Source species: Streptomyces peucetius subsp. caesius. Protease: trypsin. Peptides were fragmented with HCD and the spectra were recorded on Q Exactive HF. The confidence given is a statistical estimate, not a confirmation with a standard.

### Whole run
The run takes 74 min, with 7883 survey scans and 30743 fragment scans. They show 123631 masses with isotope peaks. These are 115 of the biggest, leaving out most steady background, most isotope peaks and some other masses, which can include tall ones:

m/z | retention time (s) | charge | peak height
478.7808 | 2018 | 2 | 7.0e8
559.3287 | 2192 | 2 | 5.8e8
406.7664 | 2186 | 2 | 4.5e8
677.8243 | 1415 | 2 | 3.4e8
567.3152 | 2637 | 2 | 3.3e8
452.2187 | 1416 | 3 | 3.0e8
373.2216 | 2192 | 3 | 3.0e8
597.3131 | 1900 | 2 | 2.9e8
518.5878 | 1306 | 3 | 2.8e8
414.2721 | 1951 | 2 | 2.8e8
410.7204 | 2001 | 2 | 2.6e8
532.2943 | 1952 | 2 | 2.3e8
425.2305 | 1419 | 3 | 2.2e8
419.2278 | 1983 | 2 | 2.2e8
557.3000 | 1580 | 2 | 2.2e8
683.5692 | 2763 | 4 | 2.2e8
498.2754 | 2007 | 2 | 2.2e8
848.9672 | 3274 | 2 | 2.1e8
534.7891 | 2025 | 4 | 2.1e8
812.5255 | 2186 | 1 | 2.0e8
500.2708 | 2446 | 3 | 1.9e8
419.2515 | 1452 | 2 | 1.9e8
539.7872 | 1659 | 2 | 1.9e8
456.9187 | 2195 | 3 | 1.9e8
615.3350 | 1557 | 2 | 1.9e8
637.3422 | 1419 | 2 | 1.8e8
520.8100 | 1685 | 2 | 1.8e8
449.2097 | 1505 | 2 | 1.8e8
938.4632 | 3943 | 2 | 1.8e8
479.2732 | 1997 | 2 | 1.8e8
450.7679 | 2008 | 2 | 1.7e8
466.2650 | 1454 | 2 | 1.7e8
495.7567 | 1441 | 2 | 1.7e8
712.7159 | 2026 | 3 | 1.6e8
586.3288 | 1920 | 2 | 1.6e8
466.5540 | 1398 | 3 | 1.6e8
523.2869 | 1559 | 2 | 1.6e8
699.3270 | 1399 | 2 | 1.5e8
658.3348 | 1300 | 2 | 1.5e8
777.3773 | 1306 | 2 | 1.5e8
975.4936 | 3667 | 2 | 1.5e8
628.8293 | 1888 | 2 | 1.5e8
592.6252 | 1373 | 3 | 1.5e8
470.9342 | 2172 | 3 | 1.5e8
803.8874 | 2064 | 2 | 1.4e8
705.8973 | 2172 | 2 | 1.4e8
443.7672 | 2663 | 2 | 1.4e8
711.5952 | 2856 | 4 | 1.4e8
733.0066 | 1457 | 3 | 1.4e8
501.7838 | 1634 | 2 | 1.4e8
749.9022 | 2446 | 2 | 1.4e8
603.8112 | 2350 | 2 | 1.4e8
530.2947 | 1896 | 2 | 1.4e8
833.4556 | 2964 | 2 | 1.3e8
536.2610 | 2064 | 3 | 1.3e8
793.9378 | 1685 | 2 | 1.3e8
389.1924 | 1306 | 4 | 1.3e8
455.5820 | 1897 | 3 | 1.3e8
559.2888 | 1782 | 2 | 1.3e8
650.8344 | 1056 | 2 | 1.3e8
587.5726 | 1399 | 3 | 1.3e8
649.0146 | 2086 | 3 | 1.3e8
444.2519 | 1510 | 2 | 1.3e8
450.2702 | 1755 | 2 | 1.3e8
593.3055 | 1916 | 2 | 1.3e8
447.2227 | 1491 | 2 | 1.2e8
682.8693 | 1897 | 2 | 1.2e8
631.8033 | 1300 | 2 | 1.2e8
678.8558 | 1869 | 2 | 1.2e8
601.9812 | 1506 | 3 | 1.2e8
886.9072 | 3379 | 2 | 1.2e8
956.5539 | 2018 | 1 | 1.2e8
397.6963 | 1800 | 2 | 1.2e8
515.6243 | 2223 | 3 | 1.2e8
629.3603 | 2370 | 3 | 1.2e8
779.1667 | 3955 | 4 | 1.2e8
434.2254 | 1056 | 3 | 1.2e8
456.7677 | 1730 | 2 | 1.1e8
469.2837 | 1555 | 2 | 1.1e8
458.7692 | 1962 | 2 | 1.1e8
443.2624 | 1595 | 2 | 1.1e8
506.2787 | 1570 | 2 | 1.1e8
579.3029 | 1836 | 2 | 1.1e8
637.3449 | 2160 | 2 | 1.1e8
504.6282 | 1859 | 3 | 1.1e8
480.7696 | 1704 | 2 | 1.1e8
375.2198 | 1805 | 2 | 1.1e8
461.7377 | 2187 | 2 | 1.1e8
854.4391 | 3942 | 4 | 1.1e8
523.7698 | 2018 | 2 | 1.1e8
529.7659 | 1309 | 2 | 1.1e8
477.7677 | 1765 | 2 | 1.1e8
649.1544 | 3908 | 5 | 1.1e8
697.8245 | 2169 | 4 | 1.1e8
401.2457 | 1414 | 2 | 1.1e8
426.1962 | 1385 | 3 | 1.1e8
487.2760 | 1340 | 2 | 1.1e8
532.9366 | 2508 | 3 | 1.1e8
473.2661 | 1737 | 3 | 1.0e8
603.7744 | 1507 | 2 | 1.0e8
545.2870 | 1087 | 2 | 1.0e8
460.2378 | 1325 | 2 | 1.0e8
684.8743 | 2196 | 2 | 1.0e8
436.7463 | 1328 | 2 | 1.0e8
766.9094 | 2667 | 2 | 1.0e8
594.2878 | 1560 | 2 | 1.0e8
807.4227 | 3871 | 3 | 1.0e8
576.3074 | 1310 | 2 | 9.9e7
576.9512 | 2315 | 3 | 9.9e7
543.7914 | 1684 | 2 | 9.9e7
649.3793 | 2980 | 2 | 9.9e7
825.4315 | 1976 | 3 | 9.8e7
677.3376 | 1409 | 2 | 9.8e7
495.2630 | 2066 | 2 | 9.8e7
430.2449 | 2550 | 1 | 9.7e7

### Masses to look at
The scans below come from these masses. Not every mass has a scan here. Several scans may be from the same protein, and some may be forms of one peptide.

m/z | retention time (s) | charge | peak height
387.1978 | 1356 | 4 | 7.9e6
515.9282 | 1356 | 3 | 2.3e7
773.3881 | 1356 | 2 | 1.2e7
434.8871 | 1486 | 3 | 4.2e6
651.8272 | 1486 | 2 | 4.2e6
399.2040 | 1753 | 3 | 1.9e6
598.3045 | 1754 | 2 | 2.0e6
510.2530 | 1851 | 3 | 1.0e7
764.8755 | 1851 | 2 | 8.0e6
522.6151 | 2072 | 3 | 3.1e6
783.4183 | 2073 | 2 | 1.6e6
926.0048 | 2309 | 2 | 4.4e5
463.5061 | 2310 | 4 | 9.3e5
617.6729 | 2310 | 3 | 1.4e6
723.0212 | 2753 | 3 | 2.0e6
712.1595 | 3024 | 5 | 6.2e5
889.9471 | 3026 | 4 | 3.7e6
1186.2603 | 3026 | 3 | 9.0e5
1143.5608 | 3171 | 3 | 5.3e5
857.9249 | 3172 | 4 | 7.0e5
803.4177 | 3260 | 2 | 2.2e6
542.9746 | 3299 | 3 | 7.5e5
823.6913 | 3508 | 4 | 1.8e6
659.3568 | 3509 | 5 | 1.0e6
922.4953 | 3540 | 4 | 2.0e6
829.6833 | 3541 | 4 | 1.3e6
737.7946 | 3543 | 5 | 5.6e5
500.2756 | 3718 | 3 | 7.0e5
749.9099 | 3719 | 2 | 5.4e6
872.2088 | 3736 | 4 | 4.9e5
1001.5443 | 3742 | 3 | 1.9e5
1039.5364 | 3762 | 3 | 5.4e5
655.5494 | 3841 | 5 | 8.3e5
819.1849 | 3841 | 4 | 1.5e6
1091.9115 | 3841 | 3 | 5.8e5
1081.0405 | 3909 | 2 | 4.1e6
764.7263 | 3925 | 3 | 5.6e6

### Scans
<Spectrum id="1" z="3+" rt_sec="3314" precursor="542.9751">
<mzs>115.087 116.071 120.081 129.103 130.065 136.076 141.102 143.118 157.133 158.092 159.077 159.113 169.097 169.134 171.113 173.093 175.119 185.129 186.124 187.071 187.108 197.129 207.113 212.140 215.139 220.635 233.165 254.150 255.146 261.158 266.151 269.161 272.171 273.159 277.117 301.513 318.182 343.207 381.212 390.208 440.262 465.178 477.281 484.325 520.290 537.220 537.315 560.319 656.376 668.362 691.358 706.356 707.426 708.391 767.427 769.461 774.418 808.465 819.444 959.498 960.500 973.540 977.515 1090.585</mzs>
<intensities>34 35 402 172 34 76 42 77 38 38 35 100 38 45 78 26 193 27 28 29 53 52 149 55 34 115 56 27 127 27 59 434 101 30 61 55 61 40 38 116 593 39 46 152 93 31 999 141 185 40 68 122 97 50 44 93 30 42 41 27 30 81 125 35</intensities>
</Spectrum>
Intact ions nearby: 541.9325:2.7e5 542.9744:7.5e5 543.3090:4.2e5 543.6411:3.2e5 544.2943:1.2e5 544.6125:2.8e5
Fragment matches: 120.081 (F immonium), 141.102 (b3-H2O^2), 143.118 (int(LG-CO)), 158.092 (y1-NH3), 159.077 (int(TG)), 169.097 (int(PA)), 171.113 (int(LG)), 175.119 (y1), 197.129 (int(LT-H2O)), 207.113 (b4-NH3^2), 215.139 (int(LT)), 220.635 (y4^2), 255.146 (y2-NH3), 266.151 (int(PPA)), 269.161 (y5^2), 272.171 (y2), 277.117 (int(FE)), 343.207 (y3), 440.262 (y4), 465.178 (int(GMFE)), 520.290 (y5-NH3), 537.315 (y5), 706.356 (b6), 707.426 (y7), 808.465 (y8), 819.444 (b7), 959.498 (b9-H2O), 960.500 (b9-H2O+i), 977.515 (b9), 1090.585 (b10)
Sequence: KLGMFELTGLPPAPR [0.99]
From: Chaperone protein DnaK (dnaK, A0ABY6IB50)

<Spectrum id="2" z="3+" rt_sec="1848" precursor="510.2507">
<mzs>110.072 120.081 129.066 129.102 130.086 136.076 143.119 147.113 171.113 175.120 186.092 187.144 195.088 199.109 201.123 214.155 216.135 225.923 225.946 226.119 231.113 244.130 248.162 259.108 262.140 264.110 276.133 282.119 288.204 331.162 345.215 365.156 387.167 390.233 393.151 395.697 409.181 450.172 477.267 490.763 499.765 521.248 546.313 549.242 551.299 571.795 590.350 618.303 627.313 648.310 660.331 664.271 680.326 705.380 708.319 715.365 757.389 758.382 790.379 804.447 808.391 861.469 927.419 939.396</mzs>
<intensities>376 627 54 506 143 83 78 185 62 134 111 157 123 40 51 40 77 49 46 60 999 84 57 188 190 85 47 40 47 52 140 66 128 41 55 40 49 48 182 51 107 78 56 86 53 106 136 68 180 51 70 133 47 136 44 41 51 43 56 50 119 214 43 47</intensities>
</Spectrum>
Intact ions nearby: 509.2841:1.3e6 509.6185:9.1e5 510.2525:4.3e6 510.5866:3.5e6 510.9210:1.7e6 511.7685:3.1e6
Fragment matches: 110.072 (H immonium), 120.081 (F immonium), 129.102 (y1-H2O), 130.086 (y1-NH3), 147.113 (y1), 195.088 (int(GH)), 201.123 (int(LS)), 216.135 (int(SK)), 231.113 (a2), 244.130 (y2-H2O), 259.108 (b2), 262.140 (y2), 264.110 (int(SGH-H2O)), 276.133 (int(FQ)), 282.119 (int(SGH)), 331.162 (int(SKD)), 387.167 (b3), 390.233 (y3), 409.181 (int(HGVD)), 477.267 (y4), 490.763 (y9-H2O^2), 499.765 (y9^2), 571.795 (y11^2), 590.350 (y5), 627.313 (y12-NH3^2), 705.380 (y6), 804.447 (y7), 861.469 (y8), 939.396 (b9)
Sequence: [-17.0265]-QFQSGHGVDLSKDK [0.99]
From: Chaperone protein DnaK (dnaK, A0ABY6IB50)

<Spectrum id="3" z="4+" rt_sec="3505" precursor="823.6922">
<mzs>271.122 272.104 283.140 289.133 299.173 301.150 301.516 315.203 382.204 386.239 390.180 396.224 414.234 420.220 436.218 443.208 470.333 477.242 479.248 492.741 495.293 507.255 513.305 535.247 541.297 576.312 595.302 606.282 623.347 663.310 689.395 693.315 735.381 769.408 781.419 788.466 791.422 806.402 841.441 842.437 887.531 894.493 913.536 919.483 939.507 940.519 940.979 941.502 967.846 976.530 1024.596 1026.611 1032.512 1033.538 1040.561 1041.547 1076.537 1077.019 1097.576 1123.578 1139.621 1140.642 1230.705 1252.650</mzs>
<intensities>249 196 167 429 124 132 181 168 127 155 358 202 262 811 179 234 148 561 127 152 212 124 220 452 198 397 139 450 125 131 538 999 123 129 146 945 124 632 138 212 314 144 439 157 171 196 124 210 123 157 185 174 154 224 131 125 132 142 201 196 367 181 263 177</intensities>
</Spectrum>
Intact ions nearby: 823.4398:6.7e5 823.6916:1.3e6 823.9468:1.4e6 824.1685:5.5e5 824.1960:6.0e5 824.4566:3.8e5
Fragment matches: 271.122 (b2-H2O), 272.104 (b2-NH3), 289.133 (b2), 299.173 (int(GIQ)), 301.150 (int(VGGS)), 390.180 (b3), 420.220 (y4), 443.208 (b7^2), 477.242 (y5), 492.741 (b8^2), 576.312 (y6), 595.302 (int(PFHNV)), 689.395 (y7), 788.466 (y8), 791.422 (b14^2), 887.531 (y9), 940.519 (y18^2), 967.846 (y27^3), 1024.596 (y10), 1033.538 (y20^2), 1097.576 (b9), 1139.621 (y11)
Sequence: C[+57.0215]KTPFHNVIKDAGIQLSEIDHVVLVGGSTR as its M+1 isotope [0.99]
From: Chaperone protein DnaK (dnaK, A0ABY6IB50)

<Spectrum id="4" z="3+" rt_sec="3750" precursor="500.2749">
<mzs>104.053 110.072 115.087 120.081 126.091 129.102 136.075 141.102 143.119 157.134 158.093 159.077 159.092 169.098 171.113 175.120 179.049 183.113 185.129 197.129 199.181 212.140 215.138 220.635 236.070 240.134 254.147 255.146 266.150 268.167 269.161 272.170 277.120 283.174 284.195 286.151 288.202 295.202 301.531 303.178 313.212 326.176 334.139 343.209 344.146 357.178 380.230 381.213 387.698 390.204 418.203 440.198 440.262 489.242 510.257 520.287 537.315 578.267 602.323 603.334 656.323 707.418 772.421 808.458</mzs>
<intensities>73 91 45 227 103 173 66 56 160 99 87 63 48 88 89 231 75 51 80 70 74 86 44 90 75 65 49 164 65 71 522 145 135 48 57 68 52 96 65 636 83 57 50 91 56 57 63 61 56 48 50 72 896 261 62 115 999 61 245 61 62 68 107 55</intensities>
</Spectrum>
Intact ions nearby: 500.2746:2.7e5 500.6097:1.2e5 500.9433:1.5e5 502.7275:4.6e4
Compared with scan 1, this peptide measures about 128.10 Da lighter. The peaks in common include that scan's y2, y3, y4, y4^2, y5, y5^2, y7 and y8. Shifted by that mass: scan 1's b6 to 578.267 (b5 here).
Fragment matches: 104.053 (M immonium), 120.081 (F immonium), 141.102 (int(PA-CO)), 143.119 (a2), 158.093 (y1-NH3), 159.077 (int(TG)), 169.098 (int(PA)), 171.113 (b2), 175.120 (y1), 197.129 (int(LT-H2O)), 215.138 (int(LT)), 220.635 (y4^2), 255.146 (y2-NH3), 266.150 (int(PPA)), 268.167 (int(GLP)), 269.161 (y5^2), 272.170 (y2), 277.120 (int(FE)), 326.176 (y3-NH3), 343.209 (y3), 390.204 (int(FEL)), 440.262 (y4), 520.287 (y5-NH3), 537.315 (y5), 578.267 (b5), 707.418 (y7), 808.458 (y8)
Sequence: LGMFELTGLPPAPR [0.99]
From: Chaperone protein DnaK (dnaK, A0ABY6IB50)

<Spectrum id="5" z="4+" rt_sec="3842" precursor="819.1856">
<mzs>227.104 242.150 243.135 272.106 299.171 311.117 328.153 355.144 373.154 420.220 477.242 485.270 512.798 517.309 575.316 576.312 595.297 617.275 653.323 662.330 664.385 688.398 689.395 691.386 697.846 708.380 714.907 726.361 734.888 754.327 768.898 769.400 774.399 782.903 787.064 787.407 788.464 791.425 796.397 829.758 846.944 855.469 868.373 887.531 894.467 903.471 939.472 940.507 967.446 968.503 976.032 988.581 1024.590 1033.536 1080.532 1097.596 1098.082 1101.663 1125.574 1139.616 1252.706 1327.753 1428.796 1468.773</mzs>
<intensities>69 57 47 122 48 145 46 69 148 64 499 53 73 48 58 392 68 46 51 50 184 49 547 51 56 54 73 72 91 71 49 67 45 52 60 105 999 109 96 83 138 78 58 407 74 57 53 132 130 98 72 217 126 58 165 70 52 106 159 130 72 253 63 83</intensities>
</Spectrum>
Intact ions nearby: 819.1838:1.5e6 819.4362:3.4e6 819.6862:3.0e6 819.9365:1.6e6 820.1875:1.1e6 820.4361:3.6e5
Fragment matches: 242.150 (int(IQ)), 243.135 (int(EI)), 272.106 (b2), 299.171 (int(GIQ)), 355.144 (b3-H2O), 373.154 (b3), 420.220 (y4), 477.242 (y5), 512.798 (y10^2), 576.312 (y6), 595.297 (int(PFHNV)), 617.275 (b5), 653.323 (b11-H2O^2), 662.330 (b11^2), 689.395 (y7), 697.846 (b12^2), 708.380 (int(PFHNVI)), 726.361 (b13^2), 734.888 (y14^2), 754.327 (b6), 782.903 (b14^2), 788.464 (y8), 791.425 (y15^2), 796.397 (b21^3), 855.469 (y16^2), 868.373 (b7), 887.531 (y9), 894.467 (b16-H2O^2), 903.471 (b16^2), 940.507 (y18^2), 967.446 (b8), 976.032 (y19^2), 1024.590 (y10), 1033.536 (y20^2), 1080.532 (b9), 1097.596 (y21^2), 1125.574 (b20^2), 1139.616 (y11), 1252.706 (y12), 1468.773 (y14)
Sequence: C[+39.9949]KTPFHNVIKDAGIQLSEIDHVVLVGGSTR [0.75] or anything else [0.25]
From: Chaperone protein DnaK (dnaK, A0ABY6IB50), if the peptide is right

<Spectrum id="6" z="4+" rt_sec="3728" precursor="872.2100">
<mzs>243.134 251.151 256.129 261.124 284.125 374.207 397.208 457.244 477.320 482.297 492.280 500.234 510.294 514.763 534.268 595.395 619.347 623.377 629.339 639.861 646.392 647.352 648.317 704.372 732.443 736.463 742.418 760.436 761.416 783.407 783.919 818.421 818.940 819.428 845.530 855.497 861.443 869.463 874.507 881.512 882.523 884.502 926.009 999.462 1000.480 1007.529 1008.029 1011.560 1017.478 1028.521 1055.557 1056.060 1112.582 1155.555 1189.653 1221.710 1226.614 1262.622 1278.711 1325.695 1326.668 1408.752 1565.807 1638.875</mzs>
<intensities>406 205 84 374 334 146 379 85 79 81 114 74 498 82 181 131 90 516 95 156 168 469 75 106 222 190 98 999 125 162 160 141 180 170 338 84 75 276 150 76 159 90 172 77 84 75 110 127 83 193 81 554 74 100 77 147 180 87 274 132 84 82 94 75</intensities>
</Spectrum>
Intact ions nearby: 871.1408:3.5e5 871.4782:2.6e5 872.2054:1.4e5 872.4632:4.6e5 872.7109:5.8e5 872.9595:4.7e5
Fragment matches: 243.134 (b2), 284.125 (int(EGP)), 374.207 (int(LPY)), 397.208 (int(EGPL)), 639.861 (y11^2), 646.392 (y5), 704.372 (y12^2), 761.416 (y6), 783.407 (y14^2), 818.940 (y15^2), 869.463 (y16^2), 874.507 (y7), 926.009 (y17^2), 1007.529 (y18^2), 1008.029 (y18^2+i), 1011.560 (y8), 1017.478 (b10-H2O), 1056.060 (y19^2), 1112.582 (y20^2), 1221.710 (y10), 1262.622 (b12), 1278.711 (y11), 1565.807 (y14)
Sequence: IELSSSTETSINLPYITASAEGPLHLDEKLTR [0.90]
From: Chaperone protein DnaK (dnaK, A0ABY6IB50)

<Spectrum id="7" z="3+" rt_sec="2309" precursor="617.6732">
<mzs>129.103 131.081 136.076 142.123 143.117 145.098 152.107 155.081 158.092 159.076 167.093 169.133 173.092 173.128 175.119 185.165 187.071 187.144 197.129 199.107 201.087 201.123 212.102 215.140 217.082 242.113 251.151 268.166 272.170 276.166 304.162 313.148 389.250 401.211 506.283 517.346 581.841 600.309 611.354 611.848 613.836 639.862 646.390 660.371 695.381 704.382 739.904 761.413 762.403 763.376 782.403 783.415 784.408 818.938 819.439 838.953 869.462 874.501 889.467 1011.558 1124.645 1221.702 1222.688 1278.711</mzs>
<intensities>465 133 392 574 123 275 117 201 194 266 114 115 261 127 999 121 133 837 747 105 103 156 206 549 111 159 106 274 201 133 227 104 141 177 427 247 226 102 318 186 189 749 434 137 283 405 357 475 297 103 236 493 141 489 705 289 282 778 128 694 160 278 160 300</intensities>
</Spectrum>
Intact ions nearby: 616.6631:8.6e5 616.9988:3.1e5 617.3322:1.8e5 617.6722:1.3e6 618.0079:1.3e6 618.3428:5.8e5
Compared with scan 6, this peptide measures about 1634.81 Da lighter. Shared peaks include scan 6's y8, y10, y11, y11^2, y12^2, y14^2, y15^2 and y16^2.
Fragment matches: 131.081 (int(AS-CO)), 145.098 (int(TA-CO)), 155.081 (int(GP)), 158.092 (y1-NH3), 159.076 (int(AS)), 173.092 (int(TA)), 175.119 (y1), 187.071 (int(EG)), 187.144 (a2), 197.129 (b2-H2O), 201.087 (int(AE)), 215.140 (b2), 251.151 (int(LH)), 268.166 (b3-H2O), 276.166 (y2), 389.250 (y3), 506.283 (y8^2), 517.346 (y4), 611.354 (y10^2), 639.862 (y11^2), 646.390 (y5), 695.381 (y12-H2O^2), 704.382 (y12^2), 739.904 (y13^2), 761.413 (y6), 783.415 (y14^2), 818.938 (y15^2), 819.439 (y15^2+i), 838.953 (b16^2), 869.462 (y16^2), 874.501 (y7), 1011.558 (y8), 1124.645 (y9), 1221.702 (y10), 1278.711 (y11)
Sequence: ITASAEGPLHLDEKLTR [0.99]
From: Chaperone protein DnaK (dnaK, A0ABY6IB50)

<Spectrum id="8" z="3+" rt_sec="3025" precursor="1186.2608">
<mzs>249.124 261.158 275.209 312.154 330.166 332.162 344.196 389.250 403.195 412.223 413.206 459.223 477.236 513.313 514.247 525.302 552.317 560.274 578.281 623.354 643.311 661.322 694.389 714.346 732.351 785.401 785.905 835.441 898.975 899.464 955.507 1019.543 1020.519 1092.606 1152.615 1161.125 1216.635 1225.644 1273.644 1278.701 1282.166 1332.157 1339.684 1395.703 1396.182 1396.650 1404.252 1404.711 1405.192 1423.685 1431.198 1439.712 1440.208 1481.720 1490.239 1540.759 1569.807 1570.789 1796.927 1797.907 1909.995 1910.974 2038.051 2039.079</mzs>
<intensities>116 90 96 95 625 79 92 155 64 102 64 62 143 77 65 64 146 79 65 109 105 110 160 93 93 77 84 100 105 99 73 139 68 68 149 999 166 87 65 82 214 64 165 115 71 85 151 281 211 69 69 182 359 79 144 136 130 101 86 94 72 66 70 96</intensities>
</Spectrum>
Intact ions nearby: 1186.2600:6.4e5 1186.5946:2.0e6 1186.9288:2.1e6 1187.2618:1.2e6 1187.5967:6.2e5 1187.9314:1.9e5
Fragment matches: 249.124 (int(FT)), 261.158 (int(IF)), 275.209 (y2), 312.154 (b3-H2O), 330.166 (b3), 389.250 (y3), 459.223 (b4-H2O), 477.236 (b4), 525.302 (int(PSVQI)), 552.317 (y4), 560.274 (b5-H2O), 578.281 (b5), 623.354 (y5), 661.322 (b6-H2O), 694.389 (y6), 732.351 (b7-H2O), 785.401 (y13^2), 785.905 (y13^2+i), 898.975 (y15^2), 955.507 (y16^2), 1019.543 (y17^2), 1092.606 (y9), 1152.615 (y20-NH3^2), 1161.125 (y20^2), 1216.635 (y21-NH3^2), 1273.644 (y22-NH3^2), 1278.701 (y11), 1282.166 (y22^2), 1339.684 (y23^2), 1395.703 (y24-NH3^2), 1423.685 (b25-NH3^2), 1431.198 (y25-NH3^2), 1439.712 (y25^2), 1440.208 (y25^2+i), 1481.720 (y26-NH3^2), 1490.239 (y26^2), 1540.759 (y27^2), 1569.807 (y13), 1796.927 (y15), 1909.995 (y16), 2038.051 (y17)
Sequence: SEIFTTAEDNQPSVQIQVYQGEREIAAYNKK [0.99]
From: Chaperone protein DnaK (dnaK, A0ABY6IB50)

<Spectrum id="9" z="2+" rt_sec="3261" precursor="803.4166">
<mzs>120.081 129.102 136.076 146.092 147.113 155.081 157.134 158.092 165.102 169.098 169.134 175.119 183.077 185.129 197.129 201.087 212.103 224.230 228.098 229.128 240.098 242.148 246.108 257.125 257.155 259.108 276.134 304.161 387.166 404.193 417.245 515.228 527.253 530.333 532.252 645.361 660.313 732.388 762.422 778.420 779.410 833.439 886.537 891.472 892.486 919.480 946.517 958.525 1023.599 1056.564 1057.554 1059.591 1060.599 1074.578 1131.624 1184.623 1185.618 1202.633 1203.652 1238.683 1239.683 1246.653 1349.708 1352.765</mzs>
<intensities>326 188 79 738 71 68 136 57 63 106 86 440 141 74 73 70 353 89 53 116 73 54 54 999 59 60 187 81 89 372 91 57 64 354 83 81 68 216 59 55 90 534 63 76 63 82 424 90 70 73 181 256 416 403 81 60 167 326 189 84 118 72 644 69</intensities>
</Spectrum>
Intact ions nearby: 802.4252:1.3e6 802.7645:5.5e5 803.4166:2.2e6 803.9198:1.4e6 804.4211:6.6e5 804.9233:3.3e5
Fragment matches: 120.081 (F immonium), 158.092 (y1-NH3), 175.119 (y1), 229.128 (a2), 240.098 (b2-NH3), 242.148 (int(QL)), 257.125 (b2), 276.134 (int(QF)), 304.161 (y2), 387.166 (b3-NH3), 404.193 (b3), 417.245 (y3), 515.228 (b4-NH3), 530.333 (y4), 532.252 (b4), 645.361 (y5), 660.313 (b5), 732.388 (y6), 833.439 (y7), 946.517 (y8), 1056.564 (y9-H2O), 1057.554 (y9-NH3), 1074.578 (y9), 1184.623 (y10-H2O), 1185.618 (y10-NH3), 1202.633 (y10), 1349.708 (y11)
Sequence: [+57.0215]-AQFQQLTSDLLER [0.70] or anything else [0.30]
From: Chaperone protein DnaK (dnaK, A0ABY6IB50), if the peptide is right

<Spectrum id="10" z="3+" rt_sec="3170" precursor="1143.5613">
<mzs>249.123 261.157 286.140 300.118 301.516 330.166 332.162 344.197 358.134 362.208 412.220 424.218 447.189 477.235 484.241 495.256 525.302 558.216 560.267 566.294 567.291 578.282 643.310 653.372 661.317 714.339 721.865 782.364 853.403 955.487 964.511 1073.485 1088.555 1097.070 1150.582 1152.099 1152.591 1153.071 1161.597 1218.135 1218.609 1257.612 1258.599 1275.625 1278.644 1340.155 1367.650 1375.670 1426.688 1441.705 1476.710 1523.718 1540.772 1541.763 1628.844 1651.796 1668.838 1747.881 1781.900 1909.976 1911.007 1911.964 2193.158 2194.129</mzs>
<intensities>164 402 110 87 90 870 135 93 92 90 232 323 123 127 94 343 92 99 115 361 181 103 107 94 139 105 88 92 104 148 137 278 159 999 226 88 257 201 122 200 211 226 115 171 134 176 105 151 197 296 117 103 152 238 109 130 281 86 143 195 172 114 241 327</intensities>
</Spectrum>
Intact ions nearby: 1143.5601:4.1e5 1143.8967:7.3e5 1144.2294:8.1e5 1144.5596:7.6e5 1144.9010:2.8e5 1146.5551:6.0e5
Relative to scan 8, this peptide measures about 128.10 Da lighter. The peaks in common include that scan's b3, b4 and b5. Shifted by that mass: that scan's y3 to 261.157 (y2 here), y4 to 424.218 (y3 here), y5 to 495.256 (y4 here), y6 to 566.294 (y5 here), y9 to 964.511 (y8 here).
Fragment matches: 249.123 (int(FT)), 261.157 (y2), 330.166 (b3), 344.197 (int(IFT-H2O)), 358.134 (int(DNQ)), 362.208 (int(IFT)), 412.220 (int(QPSV)), 424.218 (y3), 477.235 (b4), 495.256 (y4), 525.302 (int(PSVQI)), 560.267 (b5-H2O), 566.294 (y5), 567.291 (y10-NH3^2), 578.282 (b5), 661.317 (b6-H2O), 955.487 (y16^2), 964.511 (y8), 1088.555 (y19-NH3^2), 1097.070 (y19^2), 1150.582 (y10), 1152.099 (y20-H2O^2), 1152.591 (y20-NH3^2), 1218.135 (y21^2), 1275.625 (y22^2), 1278.644 (y11), 1340.155 (y23^2), 1441.705 (y12), 1476.710 (y26^2), 1540.772 (y13), 1541.763 (y13+i), 1651.796 (y14-NH3), 1668.838 (y14), 1781.900 (y15), 1909.976 (y16)
Sequence: SEIFTTAEDNQPSVQIQVYQGEREIAAYNK [0.99]
From: Chaperone protein DnaK (dnaK, A0ABY6IB50)
Probable co-eluting peptide: VDALTTDDSILAGYASQEQYK, charge 2, m/z 1144.55; its peaks: 286.140 (b3), 782.364 (y6), 853.403 (y7), 1073.485 (y9), 1257.612 (y11)

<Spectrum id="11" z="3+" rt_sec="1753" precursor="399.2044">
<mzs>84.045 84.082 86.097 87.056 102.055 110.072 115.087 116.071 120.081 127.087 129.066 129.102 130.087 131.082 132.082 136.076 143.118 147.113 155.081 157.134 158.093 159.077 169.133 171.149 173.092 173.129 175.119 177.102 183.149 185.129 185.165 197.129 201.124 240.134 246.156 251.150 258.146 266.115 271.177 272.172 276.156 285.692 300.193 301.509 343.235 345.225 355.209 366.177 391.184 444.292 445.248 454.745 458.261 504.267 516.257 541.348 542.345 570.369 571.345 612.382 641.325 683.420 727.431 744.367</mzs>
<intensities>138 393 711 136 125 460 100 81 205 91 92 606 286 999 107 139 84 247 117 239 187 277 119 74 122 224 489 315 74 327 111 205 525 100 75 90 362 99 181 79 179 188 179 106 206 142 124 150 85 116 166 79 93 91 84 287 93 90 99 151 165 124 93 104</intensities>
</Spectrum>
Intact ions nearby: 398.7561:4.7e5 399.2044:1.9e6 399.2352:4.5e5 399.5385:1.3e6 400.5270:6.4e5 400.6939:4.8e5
Fragment matches: 84.045 (E-H2O immonium), 84.082 (K-NH3 immonium), 86.097 (L/I immonium), 102.055 (E immonium), 110.072 (H immonium), 129.102 (y1-H2O), 130.087 (y1-NH3), 131.082 (a2), 147.113 (y1), 159.077 (b2), 258.146 (y2-H2O), 276.156 (y2), 366.177 (int(HLD)), 391.184 (y3), 454.745 (y8^2), 504.267 (y4), 641.325 (y5)
Sequence: SAEGPLHLDEK [0.99]
From: Chaperone protein DnaK (dnaK, A0ABY6IB50)

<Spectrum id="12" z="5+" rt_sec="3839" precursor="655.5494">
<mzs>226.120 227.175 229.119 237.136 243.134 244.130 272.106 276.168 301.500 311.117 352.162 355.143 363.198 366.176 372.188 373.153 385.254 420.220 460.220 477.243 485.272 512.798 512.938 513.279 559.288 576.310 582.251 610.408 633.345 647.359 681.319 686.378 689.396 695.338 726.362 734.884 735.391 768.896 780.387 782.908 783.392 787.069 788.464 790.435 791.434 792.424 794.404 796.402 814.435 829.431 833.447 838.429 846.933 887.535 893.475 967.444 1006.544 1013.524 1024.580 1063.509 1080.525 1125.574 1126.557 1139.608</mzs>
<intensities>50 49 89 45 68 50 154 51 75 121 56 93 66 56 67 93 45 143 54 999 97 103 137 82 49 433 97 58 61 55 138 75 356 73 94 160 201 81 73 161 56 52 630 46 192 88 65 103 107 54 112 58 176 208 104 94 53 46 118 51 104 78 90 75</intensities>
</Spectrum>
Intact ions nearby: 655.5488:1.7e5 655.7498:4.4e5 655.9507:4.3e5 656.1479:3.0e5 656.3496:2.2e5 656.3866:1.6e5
Fragment matches: 229.119 (int(ID)), 237.136 (int(HV)), 243.134 (int(EI)), 244.130 (int(KD)), 272.106 (b2), 276.168 (y2), 352.162 (int(DHV)), 355.143 (b3-H2O), 363.198 (y3), 366.176 (int(IDH)), 372.188 (int(KDAG)), 373.153 (b3), 420.220 (y4), 460.220 (y5-NH3), 477.243 (y5), 512.798 (y10^2), 559.288 (y6-NH3), 576.310 (y6), 689.396 (y7), 726.362 (b13^2), 734.884 (y14^2), 735.391 (y14^2+i), 782.908 (b14^2), 788.464 (y8), 791.434 (y15^2), 796.402 (b21^3), 829.431 (b22^3), 838.429 (b15-NH3^2), 846.933 (b15^2), 887.535 (y9), 967.444 (b8), 1024.580 (y10), 1063.509 (b9-NH3), 1080.525 (b9), 1125.574 (b20^2), 1139.608 (y11)
Sequence: C[+39.9949]KTPFHNVIKDAGIQLSEIDHVVLVGGSTR [0.75] or anything else [0.25]
From: Chaperone protein DnaK (dnaK, A0ABY6IB50), if the peptide is right

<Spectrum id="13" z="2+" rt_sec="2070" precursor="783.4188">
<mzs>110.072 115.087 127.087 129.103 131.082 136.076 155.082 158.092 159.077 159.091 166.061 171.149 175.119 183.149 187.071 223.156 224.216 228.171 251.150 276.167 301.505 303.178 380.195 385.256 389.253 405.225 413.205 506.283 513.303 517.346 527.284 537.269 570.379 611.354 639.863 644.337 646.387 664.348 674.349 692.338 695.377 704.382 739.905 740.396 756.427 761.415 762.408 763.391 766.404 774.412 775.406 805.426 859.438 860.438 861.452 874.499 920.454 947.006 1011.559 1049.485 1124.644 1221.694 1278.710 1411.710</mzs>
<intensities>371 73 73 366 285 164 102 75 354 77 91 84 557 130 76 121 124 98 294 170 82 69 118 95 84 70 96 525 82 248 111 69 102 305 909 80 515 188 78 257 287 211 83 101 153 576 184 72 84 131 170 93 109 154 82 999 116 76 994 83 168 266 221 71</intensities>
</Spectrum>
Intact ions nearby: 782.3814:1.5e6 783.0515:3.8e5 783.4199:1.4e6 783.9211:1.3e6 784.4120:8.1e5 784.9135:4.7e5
Relative to scan 7, the neutral mass is about 285.17 Da lighter. The peaks in common include that scan's y8^2, y9, y10, y10^2, y11, y11^2, y12^2 and y13^2.
Fragment matches: 110.072 (H immonium), 127.087 (int(GP-CO)), 131.082 (a2), 155.082 (int(GP)), 158.092 (y1-NH3), 159.077 (b2), 175.119 (y1), 187.071 (int(EG)), 223.156 (int(LH-CO)), 251.150 (int(LH)), 276.167 (y2), 389.253 (y3), 405.225 (int(GPLH)), 506.283 (y8^2), 517.346 (y4), 537.269 (b6-H2O), 611.354 (y10^2), 639.863 (y11^2), 646.387 (y5), 692.338 (b7), 695.377 (y12-H2O^2), 704.382 (y12^2), 739.905 (y13^2), 761.415 (y6), 774.412 (precursor-H2O^2), 805.426 (b8), 874.499 (y7), 920.454 (b9), 1011.559 (y8), 1049.485 (b10), 1124.644 (y9), 1221.694 (y10), 1278.710 (y11)
Sequence: SAEGPLHLDEKLTR [0.99]
From: Chaperone protein DnaK (dnaK, A0ABY6IB50)

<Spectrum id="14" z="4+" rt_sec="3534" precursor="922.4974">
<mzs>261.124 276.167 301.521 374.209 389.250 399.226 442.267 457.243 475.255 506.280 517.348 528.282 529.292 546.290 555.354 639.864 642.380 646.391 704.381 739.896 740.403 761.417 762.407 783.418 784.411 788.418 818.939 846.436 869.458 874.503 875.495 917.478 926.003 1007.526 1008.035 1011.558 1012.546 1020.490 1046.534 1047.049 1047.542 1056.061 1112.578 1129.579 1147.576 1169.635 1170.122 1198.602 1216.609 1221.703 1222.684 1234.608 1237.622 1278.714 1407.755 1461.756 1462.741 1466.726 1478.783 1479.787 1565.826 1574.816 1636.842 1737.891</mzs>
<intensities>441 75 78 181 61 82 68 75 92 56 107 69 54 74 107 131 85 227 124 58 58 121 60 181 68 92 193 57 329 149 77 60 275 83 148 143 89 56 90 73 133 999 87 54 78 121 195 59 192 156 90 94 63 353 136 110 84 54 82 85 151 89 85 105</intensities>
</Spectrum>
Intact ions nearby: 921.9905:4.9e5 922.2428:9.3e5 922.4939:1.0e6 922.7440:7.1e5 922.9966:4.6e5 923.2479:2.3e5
Fragment matches: 261.124 (int(PY)), 276.167 (y2), 374.209 (int(LPY)), 389.250 (y3), 442.267 (b4), 475.255 (int(PYIT)), 506.280 (y8^2), 517.348 (y4), 546.290 (y15^3), 555.354 (b5), 639.864 (y11^2), 642.380 (b6), 646.391 (y5), 704.381 (y12^2), 739.896 (y13^2), 740.403 (y13^2+i), 761.417 (y6), 783.418 (y14^2), 818.939 (y15^2), 869.458 (y16^2), 874.503 (y7), 917.478 (b9), 926.003 (y17^2), 1007.526 (y18^2), 1008.035 (y18^2+i), 1011.558 (y8), 1046.534 (b10), 1047.049 (y19-H2O^2), 1047.542 (y19-NH3^2), 1056.061 (y19^2), 1129.579 (b11-H2O), 1147.576 (b11), 1169.635 (y21^2), 1216.609 (b12-H2O), 1221.703 (y10), 1234.608 (b12), 1278.714 (y11), 1407.755 (y12), 1461.756 (b14), 1462.741 (b28^2), 1478.783 (y13), 1479.787 (y13+i), 1565.826 (y14), 1574.816 (b15), 1636.842 (y15), 1737.891 (y16)
Sequence: AKIELSSSTETSINLPYITASAEGPLHLDEKLTR as its M+2 isotope [0.98]
From: Chaperone protein DnaK (dnaK, A0ABY6IB50)

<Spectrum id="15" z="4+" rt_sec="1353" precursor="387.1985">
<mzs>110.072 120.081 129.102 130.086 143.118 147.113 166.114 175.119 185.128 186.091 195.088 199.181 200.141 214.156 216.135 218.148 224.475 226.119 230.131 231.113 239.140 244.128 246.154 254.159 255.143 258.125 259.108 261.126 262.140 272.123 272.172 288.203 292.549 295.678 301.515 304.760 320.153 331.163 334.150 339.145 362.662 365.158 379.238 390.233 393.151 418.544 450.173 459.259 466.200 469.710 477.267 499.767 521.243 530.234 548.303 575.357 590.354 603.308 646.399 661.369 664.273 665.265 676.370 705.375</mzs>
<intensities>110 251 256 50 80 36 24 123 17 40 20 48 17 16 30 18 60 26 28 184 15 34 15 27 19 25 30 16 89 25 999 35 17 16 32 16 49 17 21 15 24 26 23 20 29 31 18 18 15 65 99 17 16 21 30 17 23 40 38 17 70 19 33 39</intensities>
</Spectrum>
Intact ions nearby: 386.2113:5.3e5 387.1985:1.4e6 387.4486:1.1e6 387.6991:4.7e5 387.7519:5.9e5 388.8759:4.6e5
Compared with scan 2, the neutral mass is about 17.03 Da heavier. Recurring here: scan 2's y1, y2, y3, y4, y5, y6 and y9^2.
Fragment matches: 110.072 (H immonium), 120.081 (F immonium), 129.102 (y1-H2O), 130.086 (y1-NH3), 147.113 (y1), 230.131 (y4-H2O^2), 239.140 (y4^2), 244.128 (y2-H2O), 258.125 (b2-H2O), 259.108 (b2-NH3), 262.140 (y2), 272.123 (int(GVD)), 295.678 (y5^2), 331.163 (int(SKD)), 334.150 (b6-H2O^2), 362.662 (b7-H2O^2), 390.233 (y3), 459.259 (y4-H2O), 469.710 (b9-H2O^2), 477.267 (y4), 499.767 (y9^2), 530.234 (b5-H2O), 590.354 (y5), 705.375 (y6)
Sequence: QFQSGHGVDLSKDK [0.99]
From: Chaperone protein DnaK (dnaK, A0ABY6IB50)

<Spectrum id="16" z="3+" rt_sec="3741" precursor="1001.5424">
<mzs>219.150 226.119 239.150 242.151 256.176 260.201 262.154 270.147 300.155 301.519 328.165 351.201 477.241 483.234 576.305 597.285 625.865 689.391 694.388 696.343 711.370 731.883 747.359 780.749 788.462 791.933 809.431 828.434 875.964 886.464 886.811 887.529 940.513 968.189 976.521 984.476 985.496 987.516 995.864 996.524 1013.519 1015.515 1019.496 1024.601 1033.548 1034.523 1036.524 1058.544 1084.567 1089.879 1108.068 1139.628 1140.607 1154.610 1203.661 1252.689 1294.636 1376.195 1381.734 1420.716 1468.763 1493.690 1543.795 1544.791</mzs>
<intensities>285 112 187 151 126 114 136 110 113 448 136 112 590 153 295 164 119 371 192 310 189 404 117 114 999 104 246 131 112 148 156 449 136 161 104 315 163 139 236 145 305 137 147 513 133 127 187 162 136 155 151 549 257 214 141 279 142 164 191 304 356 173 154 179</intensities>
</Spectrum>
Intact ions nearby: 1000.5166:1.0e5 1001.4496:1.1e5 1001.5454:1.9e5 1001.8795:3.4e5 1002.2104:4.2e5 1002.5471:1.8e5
Fragment matches: 242.151 (int(IQ)), 328.165 (b3-H2O), 477.241 (y5), 483.234 (b4), 576.305 (y6), 597.285 (b5), 689.391 (y7), 696.343 (b6), 711.370 (b13^2), 788.462 (y8), 809.431 (b7), 875.964 (b16^2), 887.529 (y9), 940.513 (y18^2), 995.864 (precursor-NH3^3), 1024.601 (y10), 1033.548 (y20^2), 1034.523 (b9-H2O), 1058.544 (b19^2), 1108.068 (b20^2), 1139.628 (y11), 1203.661 (y23^2), 1252.689 (y12), 1381.734 (y13), 1468.763 (y14)
Sequence: TPFHNVIKDAGIQLSEIDHVVLVGGSTR [0.99]
From: Chaperone protein DnaK (dnaK, A0ABY6IB50)

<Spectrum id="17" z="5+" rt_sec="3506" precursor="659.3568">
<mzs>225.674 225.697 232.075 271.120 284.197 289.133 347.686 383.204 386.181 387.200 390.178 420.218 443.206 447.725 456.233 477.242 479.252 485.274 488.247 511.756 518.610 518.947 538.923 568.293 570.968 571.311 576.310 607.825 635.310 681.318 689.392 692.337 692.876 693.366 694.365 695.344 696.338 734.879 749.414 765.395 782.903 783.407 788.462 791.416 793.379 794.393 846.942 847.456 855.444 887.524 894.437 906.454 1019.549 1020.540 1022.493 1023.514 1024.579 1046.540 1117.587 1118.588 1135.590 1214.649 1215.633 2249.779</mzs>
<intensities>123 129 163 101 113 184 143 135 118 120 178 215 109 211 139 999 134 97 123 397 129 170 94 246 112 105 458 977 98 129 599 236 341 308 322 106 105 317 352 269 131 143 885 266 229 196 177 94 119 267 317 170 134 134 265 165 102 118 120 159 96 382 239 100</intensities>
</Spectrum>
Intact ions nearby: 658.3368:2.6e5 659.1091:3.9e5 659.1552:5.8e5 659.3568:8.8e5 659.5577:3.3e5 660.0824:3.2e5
Fragment matches: 271.120 (b2-H2O), 289.133 (b2), 386.181 (b6^2), 390.178 (b3), 420.218 (y4), 443.206 (b7^2), 477.242 (y5), 576.310 (y6), 689.392 (y7), 734.879 (b13^2), 782.903 (b14-NH3^2), 783.407 (b14-NH3^2+i), 788.462 (y8), 791.416 (b14^2), 846.942 (b15-NH3^2), 855.444 (b15^2), 887.524 (y9), 1024.579 (y10)
Sequence: C[+57.0215]KTPFHNVIKDAGIQLSEIDHVVLVGGSTR as its M+2 isotope [0.90]
From: Chaperone protein DnaK (dnaK, A0ABY6IB50)

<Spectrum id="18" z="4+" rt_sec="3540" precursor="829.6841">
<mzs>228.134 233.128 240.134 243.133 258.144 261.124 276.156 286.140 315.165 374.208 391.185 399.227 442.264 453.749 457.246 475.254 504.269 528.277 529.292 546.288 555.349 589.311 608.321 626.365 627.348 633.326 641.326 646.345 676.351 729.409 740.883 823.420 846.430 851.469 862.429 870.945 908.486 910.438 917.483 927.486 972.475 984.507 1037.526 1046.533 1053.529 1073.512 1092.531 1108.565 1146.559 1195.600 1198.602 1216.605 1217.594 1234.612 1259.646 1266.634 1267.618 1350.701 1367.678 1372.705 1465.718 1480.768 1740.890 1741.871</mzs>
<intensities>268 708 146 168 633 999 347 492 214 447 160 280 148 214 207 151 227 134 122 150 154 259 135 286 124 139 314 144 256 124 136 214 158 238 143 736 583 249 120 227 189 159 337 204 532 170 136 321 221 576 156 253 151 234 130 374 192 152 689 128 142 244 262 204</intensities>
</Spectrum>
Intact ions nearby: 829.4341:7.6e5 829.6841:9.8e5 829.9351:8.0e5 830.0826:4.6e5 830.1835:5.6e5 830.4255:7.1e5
Fragment matches: 228.134 (int(IN)), 233.128 (int(PY-CO)), 243.133 (int(IE)), 258.144 (y2-H2O), 261.124 (int(PY)), 276.156 (y2), 315.165 (int(SIN)), 374.208 (int(LPY)), 391.185 (y3), 442.264 (b4), 475.254 (int(PYIT)), 504.269 (y4), 555.349 (b5), 633.326 (int(PYITAS)), 641.326 (y5), 729.409 (b7), 740.883 (y14^2), 851.469 (y7), 862.429 (y16-NH3^2), 870.945 (y16^2), 908.486 (y8), 917.483 (b9), 927.486 (y17^2), 984.507 (y18^2), 1037.526 (y9), 1046.533 (b10), 1108.565 (y10), 1195.600 (y11), 1216.605 (b12-H2O), 1217.594 (b12-NH3), 1234.612 (b12), 1266.634 (y12), 1367.678 (y13), 1480.768 (y14), 1740.890 (y16)
Sequence: AKIELSSSTETSINLPYITASAEGPLHLDEK as its M+1 isotope [0.99]
From: Chaperone protein DnaK (dnaK, A0ABY6IB50)

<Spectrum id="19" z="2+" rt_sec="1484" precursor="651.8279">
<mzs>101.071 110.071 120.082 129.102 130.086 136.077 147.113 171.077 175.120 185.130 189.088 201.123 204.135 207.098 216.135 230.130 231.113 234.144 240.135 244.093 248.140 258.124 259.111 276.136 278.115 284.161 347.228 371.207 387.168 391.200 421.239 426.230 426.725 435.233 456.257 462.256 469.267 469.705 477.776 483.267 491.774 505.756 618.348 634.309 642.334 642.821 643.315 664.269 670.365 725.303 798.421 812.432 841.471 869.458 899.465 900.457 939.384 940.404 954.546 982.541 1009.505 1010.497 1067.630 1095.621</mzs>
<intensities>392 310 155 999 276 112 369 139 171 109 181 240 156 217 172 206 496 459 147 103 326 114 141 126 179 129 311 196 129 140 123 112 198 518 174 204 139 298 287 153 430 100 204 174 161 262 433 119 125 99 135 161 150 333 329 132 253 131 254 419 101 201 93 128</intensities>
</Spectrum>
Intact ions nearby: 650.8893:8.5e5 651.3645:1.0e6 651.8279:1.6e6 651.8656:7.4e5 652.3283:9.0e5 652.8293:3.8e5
Against scan 15, the neutral mass is about 243.12 Da lighter. Recurring here: that scan's y1. Moved by the same mass: that scan's y4 to 234.144 (y2 here), y5 to 347.228 (y3 here), y6 to 462.256 (y4 here).
Fragment matches: 101.071 (a1), 110.071 (H immonium), 120.082 (F immonium), 129.102 (y1-H2O), 130.086 (y1-NH3), 147.113 (y1), 201.123 (int(LS)), 216.135 (y2-H2O), 234.144 (y2), 248.140 (a2), 258.124 (b2-H2O), 259.111 (b2-NH3), 276.136 (b2), 347.228 (y3), 387.168 (b3-NH3), 462.256 (y4), 469.705 (b9-H2O^2), 505.756 (y10-NH3^2), 618.348 (y6), 642.821 (precursor-H2O^2), 643.315 (precursor-NH3^2), 725.303 (b7-NH3), 812.432 (y8), 899.465 (y9), 939.384 (b9-NH3), 1009.505 (y10-H2O), 1010.497 (y10-NH3)
Sequence: QFQSGHGVDLSK [0.99]
From: Chaperone protein DnaK (dnaK, A0ABY6IB50)

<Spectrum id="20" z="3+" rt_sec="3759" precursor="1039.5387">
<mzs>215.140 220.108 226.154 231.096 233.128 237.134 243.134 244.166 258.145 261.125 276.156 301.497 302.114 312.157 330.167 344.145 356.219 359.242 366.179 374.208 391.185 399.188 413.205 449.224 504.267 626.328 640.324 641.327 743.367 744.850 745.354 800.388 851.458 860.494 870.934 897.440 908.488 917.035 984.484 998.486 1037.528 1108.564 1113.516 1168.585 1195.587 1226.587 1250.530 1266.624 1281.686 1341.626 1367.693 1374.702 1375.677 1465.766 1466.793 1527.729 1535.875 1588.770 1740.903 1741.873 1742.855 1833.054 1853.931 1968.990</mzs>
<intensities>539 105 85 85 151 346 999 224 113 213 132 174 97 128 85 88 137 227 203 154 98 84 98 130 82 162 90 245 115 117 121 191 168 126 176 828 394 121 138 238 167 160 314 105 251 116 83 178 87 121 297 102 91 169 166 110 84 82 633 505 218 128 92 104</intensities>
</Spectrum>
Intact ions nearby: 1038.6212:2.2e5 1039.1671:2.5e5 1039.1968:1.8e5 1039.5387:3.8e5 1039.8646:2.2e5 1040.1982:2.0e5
Fragment matches: 215.140 (a2), 231.096 (int(TE)), 233.128 (int(PY-CO)), 243.134 (b2), 258.145 (y2-H2O), 261.125 (int(PY)), 276.156 (y2), 312.157 (y5-H2O^2), 330.167 (int(ELS)), 356.219 (b3), 366.179 (int(HLD)), 374.208 (int(LPY)), 391.185 (y3), 504.267 (y4), 641.327 (y5), 851.458 (y7), 870.934 (y16^2), 908.488 (y8), 1037.528 (y9), 1108.564 (y10), 1195.587 (y11), 1266.624 (y12), 1367.693 (y13), 1375.677 (b13), 1740.903 (y16), 1853.931 (y17)
Sequence: IELSSSTETSINLPYITASAEGPLHLDEK as its M+1 isotope [0.80] or IELSSSTETSIN[+0.9840]LPYITASAEGPLHLDEK [0.10]
From: Chaperone protein DnaK (dnaK, A0ABY6IB50)

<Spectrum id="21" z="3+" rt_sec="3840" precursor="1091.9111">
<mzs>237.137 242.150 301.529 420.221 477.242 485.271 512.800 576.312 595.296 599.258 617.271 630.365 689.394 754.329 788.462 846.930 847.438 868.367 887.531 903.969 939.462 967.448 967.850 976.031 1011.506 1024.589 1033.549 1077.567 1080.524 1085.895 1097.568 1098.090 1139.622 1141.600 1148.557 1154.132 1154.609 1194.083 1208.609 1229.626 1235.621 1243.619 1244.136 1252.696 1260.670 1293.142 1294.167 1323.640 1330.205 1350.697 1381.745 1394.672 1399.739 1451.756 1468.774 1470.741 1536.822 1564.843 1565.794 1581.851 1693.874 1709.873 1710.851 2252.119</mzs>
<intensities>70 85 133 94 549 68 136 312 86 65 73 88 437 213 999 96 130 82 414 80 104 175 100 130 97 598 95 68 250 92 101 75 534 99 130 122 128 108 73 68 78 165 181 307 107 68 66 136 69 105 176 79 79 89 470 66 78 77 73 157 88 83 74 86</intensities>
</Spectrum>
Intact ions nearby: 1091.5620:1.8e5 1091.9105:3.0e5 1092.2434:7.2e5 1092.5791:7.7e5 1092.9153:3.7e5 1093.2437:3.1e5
Against scan 16, the neutral mass is about 271.11 Da heavier. Recurring here: scan 16's y8, y9, y10, y11, y12, y13, y14 and y20^2. Shifted by that mass, divided by the ion's charge: scan 16's b4 to 754.329 (b6 here), b6 to 967.448 (b8 here), b7 to 1080.524 (b9 here), b13^2 to 846.930 (b15^2 here), b16^2 to 1011.506 (b18^2 here).
Fragment matches: 242.150 (int(IQ)), 420.221 (y4), 477.242 (y5), 512.800 (y10^2), 576.312 (y6), 595.296 (int(PFHNV)), 599.258 (b5-H2O), 617.271 (b5), 689.394 (y7), 754.329 (b6), 788.462 (y8), 846.930 (b15^2), 847.438 (b15^2+i), 868.367 (b7), 887.531 (y9), 967.448 (b8), 967.850 (y27^3), 976.031 (y19^2), 1011.506 (b18^2), 1024.589 (y10), 1033.549 (y20^2), 1080.524 (b9), 1085.895 (precursor-H2O^3), 1139.622 (y11), 1154.132 (y22^2), 1194.083 (b21^2), 1208.609 (b10), 1243.619 (b22^2), 1252.696 (y12), 1260.670 (y24^2), 1293.142 (b23^2), 1323.640 (b11), 1381.745 (y13), 1394.672 (b12), 1451.756 (y14-NH3), 1468.774 (y14), 1564.843 (y15-NH3), 1581.851 (y15)
Sequence: C[+39.9949]KTPFHNVIKDAGIQLSEIDHVVLVGGSTR [0.70] or anything else [0.30]
From: Chaperone protein DnaK (dnaK, A0ABY6IB50), if the peptide is right

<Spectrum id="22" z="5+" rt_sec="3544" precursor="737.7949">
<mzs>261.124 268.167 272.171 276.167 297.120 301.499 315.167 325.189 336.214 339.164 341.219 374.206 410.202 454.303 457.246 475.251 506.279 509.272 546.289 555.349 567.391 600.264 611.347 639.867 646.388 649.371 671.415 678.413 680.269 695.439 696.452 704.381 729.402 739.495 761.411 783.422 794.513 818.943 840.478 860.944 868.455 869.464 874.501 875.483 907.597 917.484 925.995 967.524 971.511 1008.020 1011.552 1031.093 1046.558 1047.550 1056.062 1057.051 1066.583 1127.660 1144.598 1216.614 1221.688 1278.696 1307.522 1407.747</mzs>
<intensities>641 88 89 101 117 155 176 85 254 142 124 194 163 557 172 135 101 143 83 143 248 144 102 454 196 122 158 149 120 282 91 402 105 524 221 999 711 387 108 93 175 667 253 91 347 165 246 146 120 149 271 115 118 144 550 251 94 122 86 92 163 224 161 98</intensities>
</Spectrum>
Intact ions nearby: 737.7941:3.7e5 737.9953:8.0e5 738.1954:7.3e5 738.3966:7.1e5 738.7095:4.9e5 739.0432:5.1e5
Compared with scan 6, this peptide measures about 199.13 Da heavier. Recurring here: scan 6's y11, y11^2, y12^2, y14^2, y15^2, y16^2, y17^2 and y19^2.
Fragment matches: 261.124 (int(PY)), 268.167 (int(GPL)), 276.167 (y2), 315.167 (int(SIN)), 341.219 (int(INL)), 374.206 (int(LPY)), 475.251 (int(PYIT)), 506.279 (y8^2), 546.289 (y15^3), 555.349 (b5), 611.347 (y10^2), 639.867 (y11^2), 646.388 (y5), 704.381 (y12^2), 729.402 (b7), 761.411 (y6), 783.422 (y14^2), 818.943 (y15^2), 860.944 (y16-NH3^2), 869.464 (y16^2), 874.501 (y7), 917.484 (b9), 925.995 (y17^2), 1011.552 (y8), 1047.550 (y19-NH3^2), 1056.062 (y19^2), 1216.614 (b12-H2O), 1221.688 (y10), 1278.696 (y11), 1407.747 (y12)
Sequence: AKIELSSSTETSINLPYITASAEGPLHLDEKLTR [0.90]
From: Chaperone protein DnaK (dnaK, A0ABY6IB50)
Probable co-eluting peptide: ELNENPEC[+57.0215]TGYIVQLPLPK, charge 3, m/z 738.71; its peaks: 454.303 (y4), 695.439 (y6), 794.513 (y7), 907.597 (y8), 1307.522 (b11)

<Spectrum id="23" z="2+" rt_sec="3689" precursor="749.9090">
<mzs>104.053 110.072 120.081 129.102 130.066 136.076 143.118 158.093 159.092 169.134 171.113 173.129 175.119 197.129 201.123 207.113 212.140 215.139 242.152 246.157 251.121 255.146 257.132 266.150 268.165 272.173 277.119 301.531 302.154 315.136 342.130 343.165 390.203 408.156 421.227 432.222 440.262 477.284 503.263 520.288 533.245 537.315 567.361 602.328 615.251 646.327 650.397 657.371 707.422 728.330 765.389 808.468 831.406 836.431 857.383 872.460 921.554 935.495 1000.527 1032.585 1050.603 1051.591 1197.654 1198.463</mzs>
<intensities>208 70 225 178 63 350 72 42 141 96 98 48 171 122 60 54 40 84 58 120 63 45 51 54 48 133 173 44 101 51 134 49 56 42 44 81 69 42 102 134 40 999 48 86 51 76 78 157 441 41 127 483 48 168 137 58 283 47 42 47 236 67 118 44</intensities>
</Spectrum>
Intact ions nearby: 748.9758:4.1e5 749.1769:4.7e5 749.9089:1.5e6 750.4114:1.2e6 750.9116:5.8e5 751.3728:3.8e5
Same neutral mass as scan 4, in a different charge state. The peaks in common include scan 4's b2, y1, y2, y4, y5, y7 and y8.
Fragment matches: 104.053 (M immonium), 120.081 (F immonium), 143.118 (a2), 158.093 (y1-NH3), 171.113 (b2), 175.119 (y1), 197.129 (int(LT-H2O)), 215.139 (int(LT)), 255.146 (y2-NH3), 266.150 (int(PPA)), 268.165 (int(GLP)), 272.173 (y2), 277.119 (int(FE)), 302.154 (b3), 390.203 (int(FEL)), 408.156 (int(MFE)), 440.262 (y4), 520.288 (y5-NH3), 537.315 (y5), 650.397 (y6), 707.422 (y7), 808.468 (y8), 831.406 (b8-H2O), 921.554 (y9), 1032.585 (y10-H2O), 1050.603 (y10), 1197.654 (y11)
Sequence: LGMFELTGLPPAPR [0.99]
From: Chaperone protein DnaK (dnaK, A0ABY6IB50)

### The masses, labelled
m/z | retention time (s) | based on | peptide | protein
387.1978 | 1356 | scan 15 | QFQSGHGVDLSKDK | dnaK
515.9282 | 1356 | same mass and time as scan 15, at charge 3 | QFQSGHGVDLSKDK | dnaK
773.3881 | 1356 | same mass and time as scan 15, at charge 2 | QFQSGHGVDLSKDK | dnaK
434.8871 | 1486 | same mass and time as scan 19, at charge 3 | QFQSGHGVDLSK | dnaK
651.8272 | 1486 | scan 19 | QFQSGHGVDLSK | dnaK
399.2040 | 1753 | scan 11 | SAEGPLHLDEK | dnaK
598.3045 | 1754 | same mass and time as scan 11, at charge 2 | SAEGPLHLDEK | dnaK
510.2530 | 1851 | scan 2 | [-17.0265]-QFQSGHGVDLSKDK | dnaK
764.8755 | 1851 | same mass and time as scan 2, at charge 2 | [-17.0265]-QFQSGHGVDLSKDK | dnaK
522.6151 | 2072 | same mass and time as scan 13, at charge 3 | SAEGPLHLDEKLTR | dnaK
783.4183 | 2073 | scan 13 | SAEGPLHLDEKLTR | dnaK
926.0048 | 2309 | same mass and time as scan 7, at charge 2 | ITASAEGPLHLDEKLTR | dnaK
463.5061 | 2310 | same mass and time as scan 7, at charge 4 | ITASAEGPLHLDEKLTR | dnaK
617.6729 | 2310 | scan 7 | ITASAEGPLHLDEKLTR | dnaK
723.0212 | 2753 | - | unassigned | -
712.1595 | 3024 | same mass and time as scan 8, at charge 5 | SEIFTTAEDNQPSVQIQVYQGEREIAAYNKK | dnaK
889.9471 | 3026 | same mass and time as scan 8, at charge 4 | SEIFTTAEDNQPSVQIQVYQGEREIAAYNKK | dnaK
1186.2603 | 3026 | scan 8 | SEIFTTAEDNQPSVQIQVYQGEREIAAYNKK | dnaK
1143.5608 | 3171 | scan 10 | SEIFTTAEDNQPSVQIQVYQGEREIAAYNK | dnaK
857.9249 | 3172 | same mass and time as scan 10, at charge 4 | SEIFTTAEDNQPSVQIQVYQGEREIAAYNK | dnaK
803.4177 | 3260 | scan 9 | [+57.0215]-AQFQQLTSDLLER (uncertain) | dnaK, if the peptide is right
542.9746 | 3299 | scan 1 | KLGMFELTGLPPAPR | dnaK
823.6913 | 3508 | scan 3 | C[+57.0215]KTPFHNVIKDAGIQLSEIDHVVLVGGSTR as its M+1 isotope | dnaK
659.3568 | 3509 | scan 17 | C[+57.0215]KTPFHNVIKDAGIQLSEIDHVVLVGGSTR as its M+2 isotope | dnaK
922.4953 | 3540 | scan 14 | AKIELSSSTETSINLPYITASAEGPLHLDEKLTR as its M+2 isotope | dnaK
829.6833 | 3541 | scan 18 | AKIELSSSTETSINLPYITASAEGPLHLDEK as its M+1 isotope | dnaK
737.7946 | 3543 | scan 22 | AKIELSSSTETSINLPYITASAEGPLHLDEKLTR | dnaK
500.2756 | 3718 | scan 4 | LGMFELTGLPPAPR | dnaK
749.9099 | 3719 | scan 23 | LGMFELTGLPPAPR | dnaK
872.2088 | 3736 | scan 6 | IELSSSTETSINLPYITASAEGPLHLDEKLTR | dnaK
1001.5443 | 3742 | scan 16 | TPFHNVIKDAGIQLSEIDHVVLVGGSTR | dnaK
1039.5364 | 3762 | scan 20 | IELSSSTETSINLPYITASAEGPLHLDEK as its M+1 isotope (uncertain) | dnaK
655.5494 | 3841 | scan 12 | C[+39.9949]KTPFHNVIKDAGIQLSEIDHVVLVGGSTR (uncertain) | dnaK, if the peptide is right
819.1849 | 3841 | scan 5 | C[+39.9949]KTPFHNVIKDAGIQLSEIDHVVLVGGSTR (uncertain) | dnaK, if the peptide is right
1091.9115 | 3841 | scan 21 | C[+39.9949]KTPFHNVIKDAGIQLSEIDHVVLVGGSTR (uncertain) | dnaK, if the peptide is right
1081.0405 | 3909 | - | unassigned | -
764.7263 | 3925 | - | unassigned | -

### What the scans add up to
- Scans 1, 2, 3, 4, 6, 7, 8, 10, 11, 13, 14, 15, 16, 17, 18, 19, 20, 22 and 23: 15 peptides of Chaperone protein DnaK (dnaK, A0ABY6IB50). These scans cover residues 213-226, 239-272, 286-315 and 394-438 of its 613 residues. Scans 5, 9, 12 and 21 may belong here too.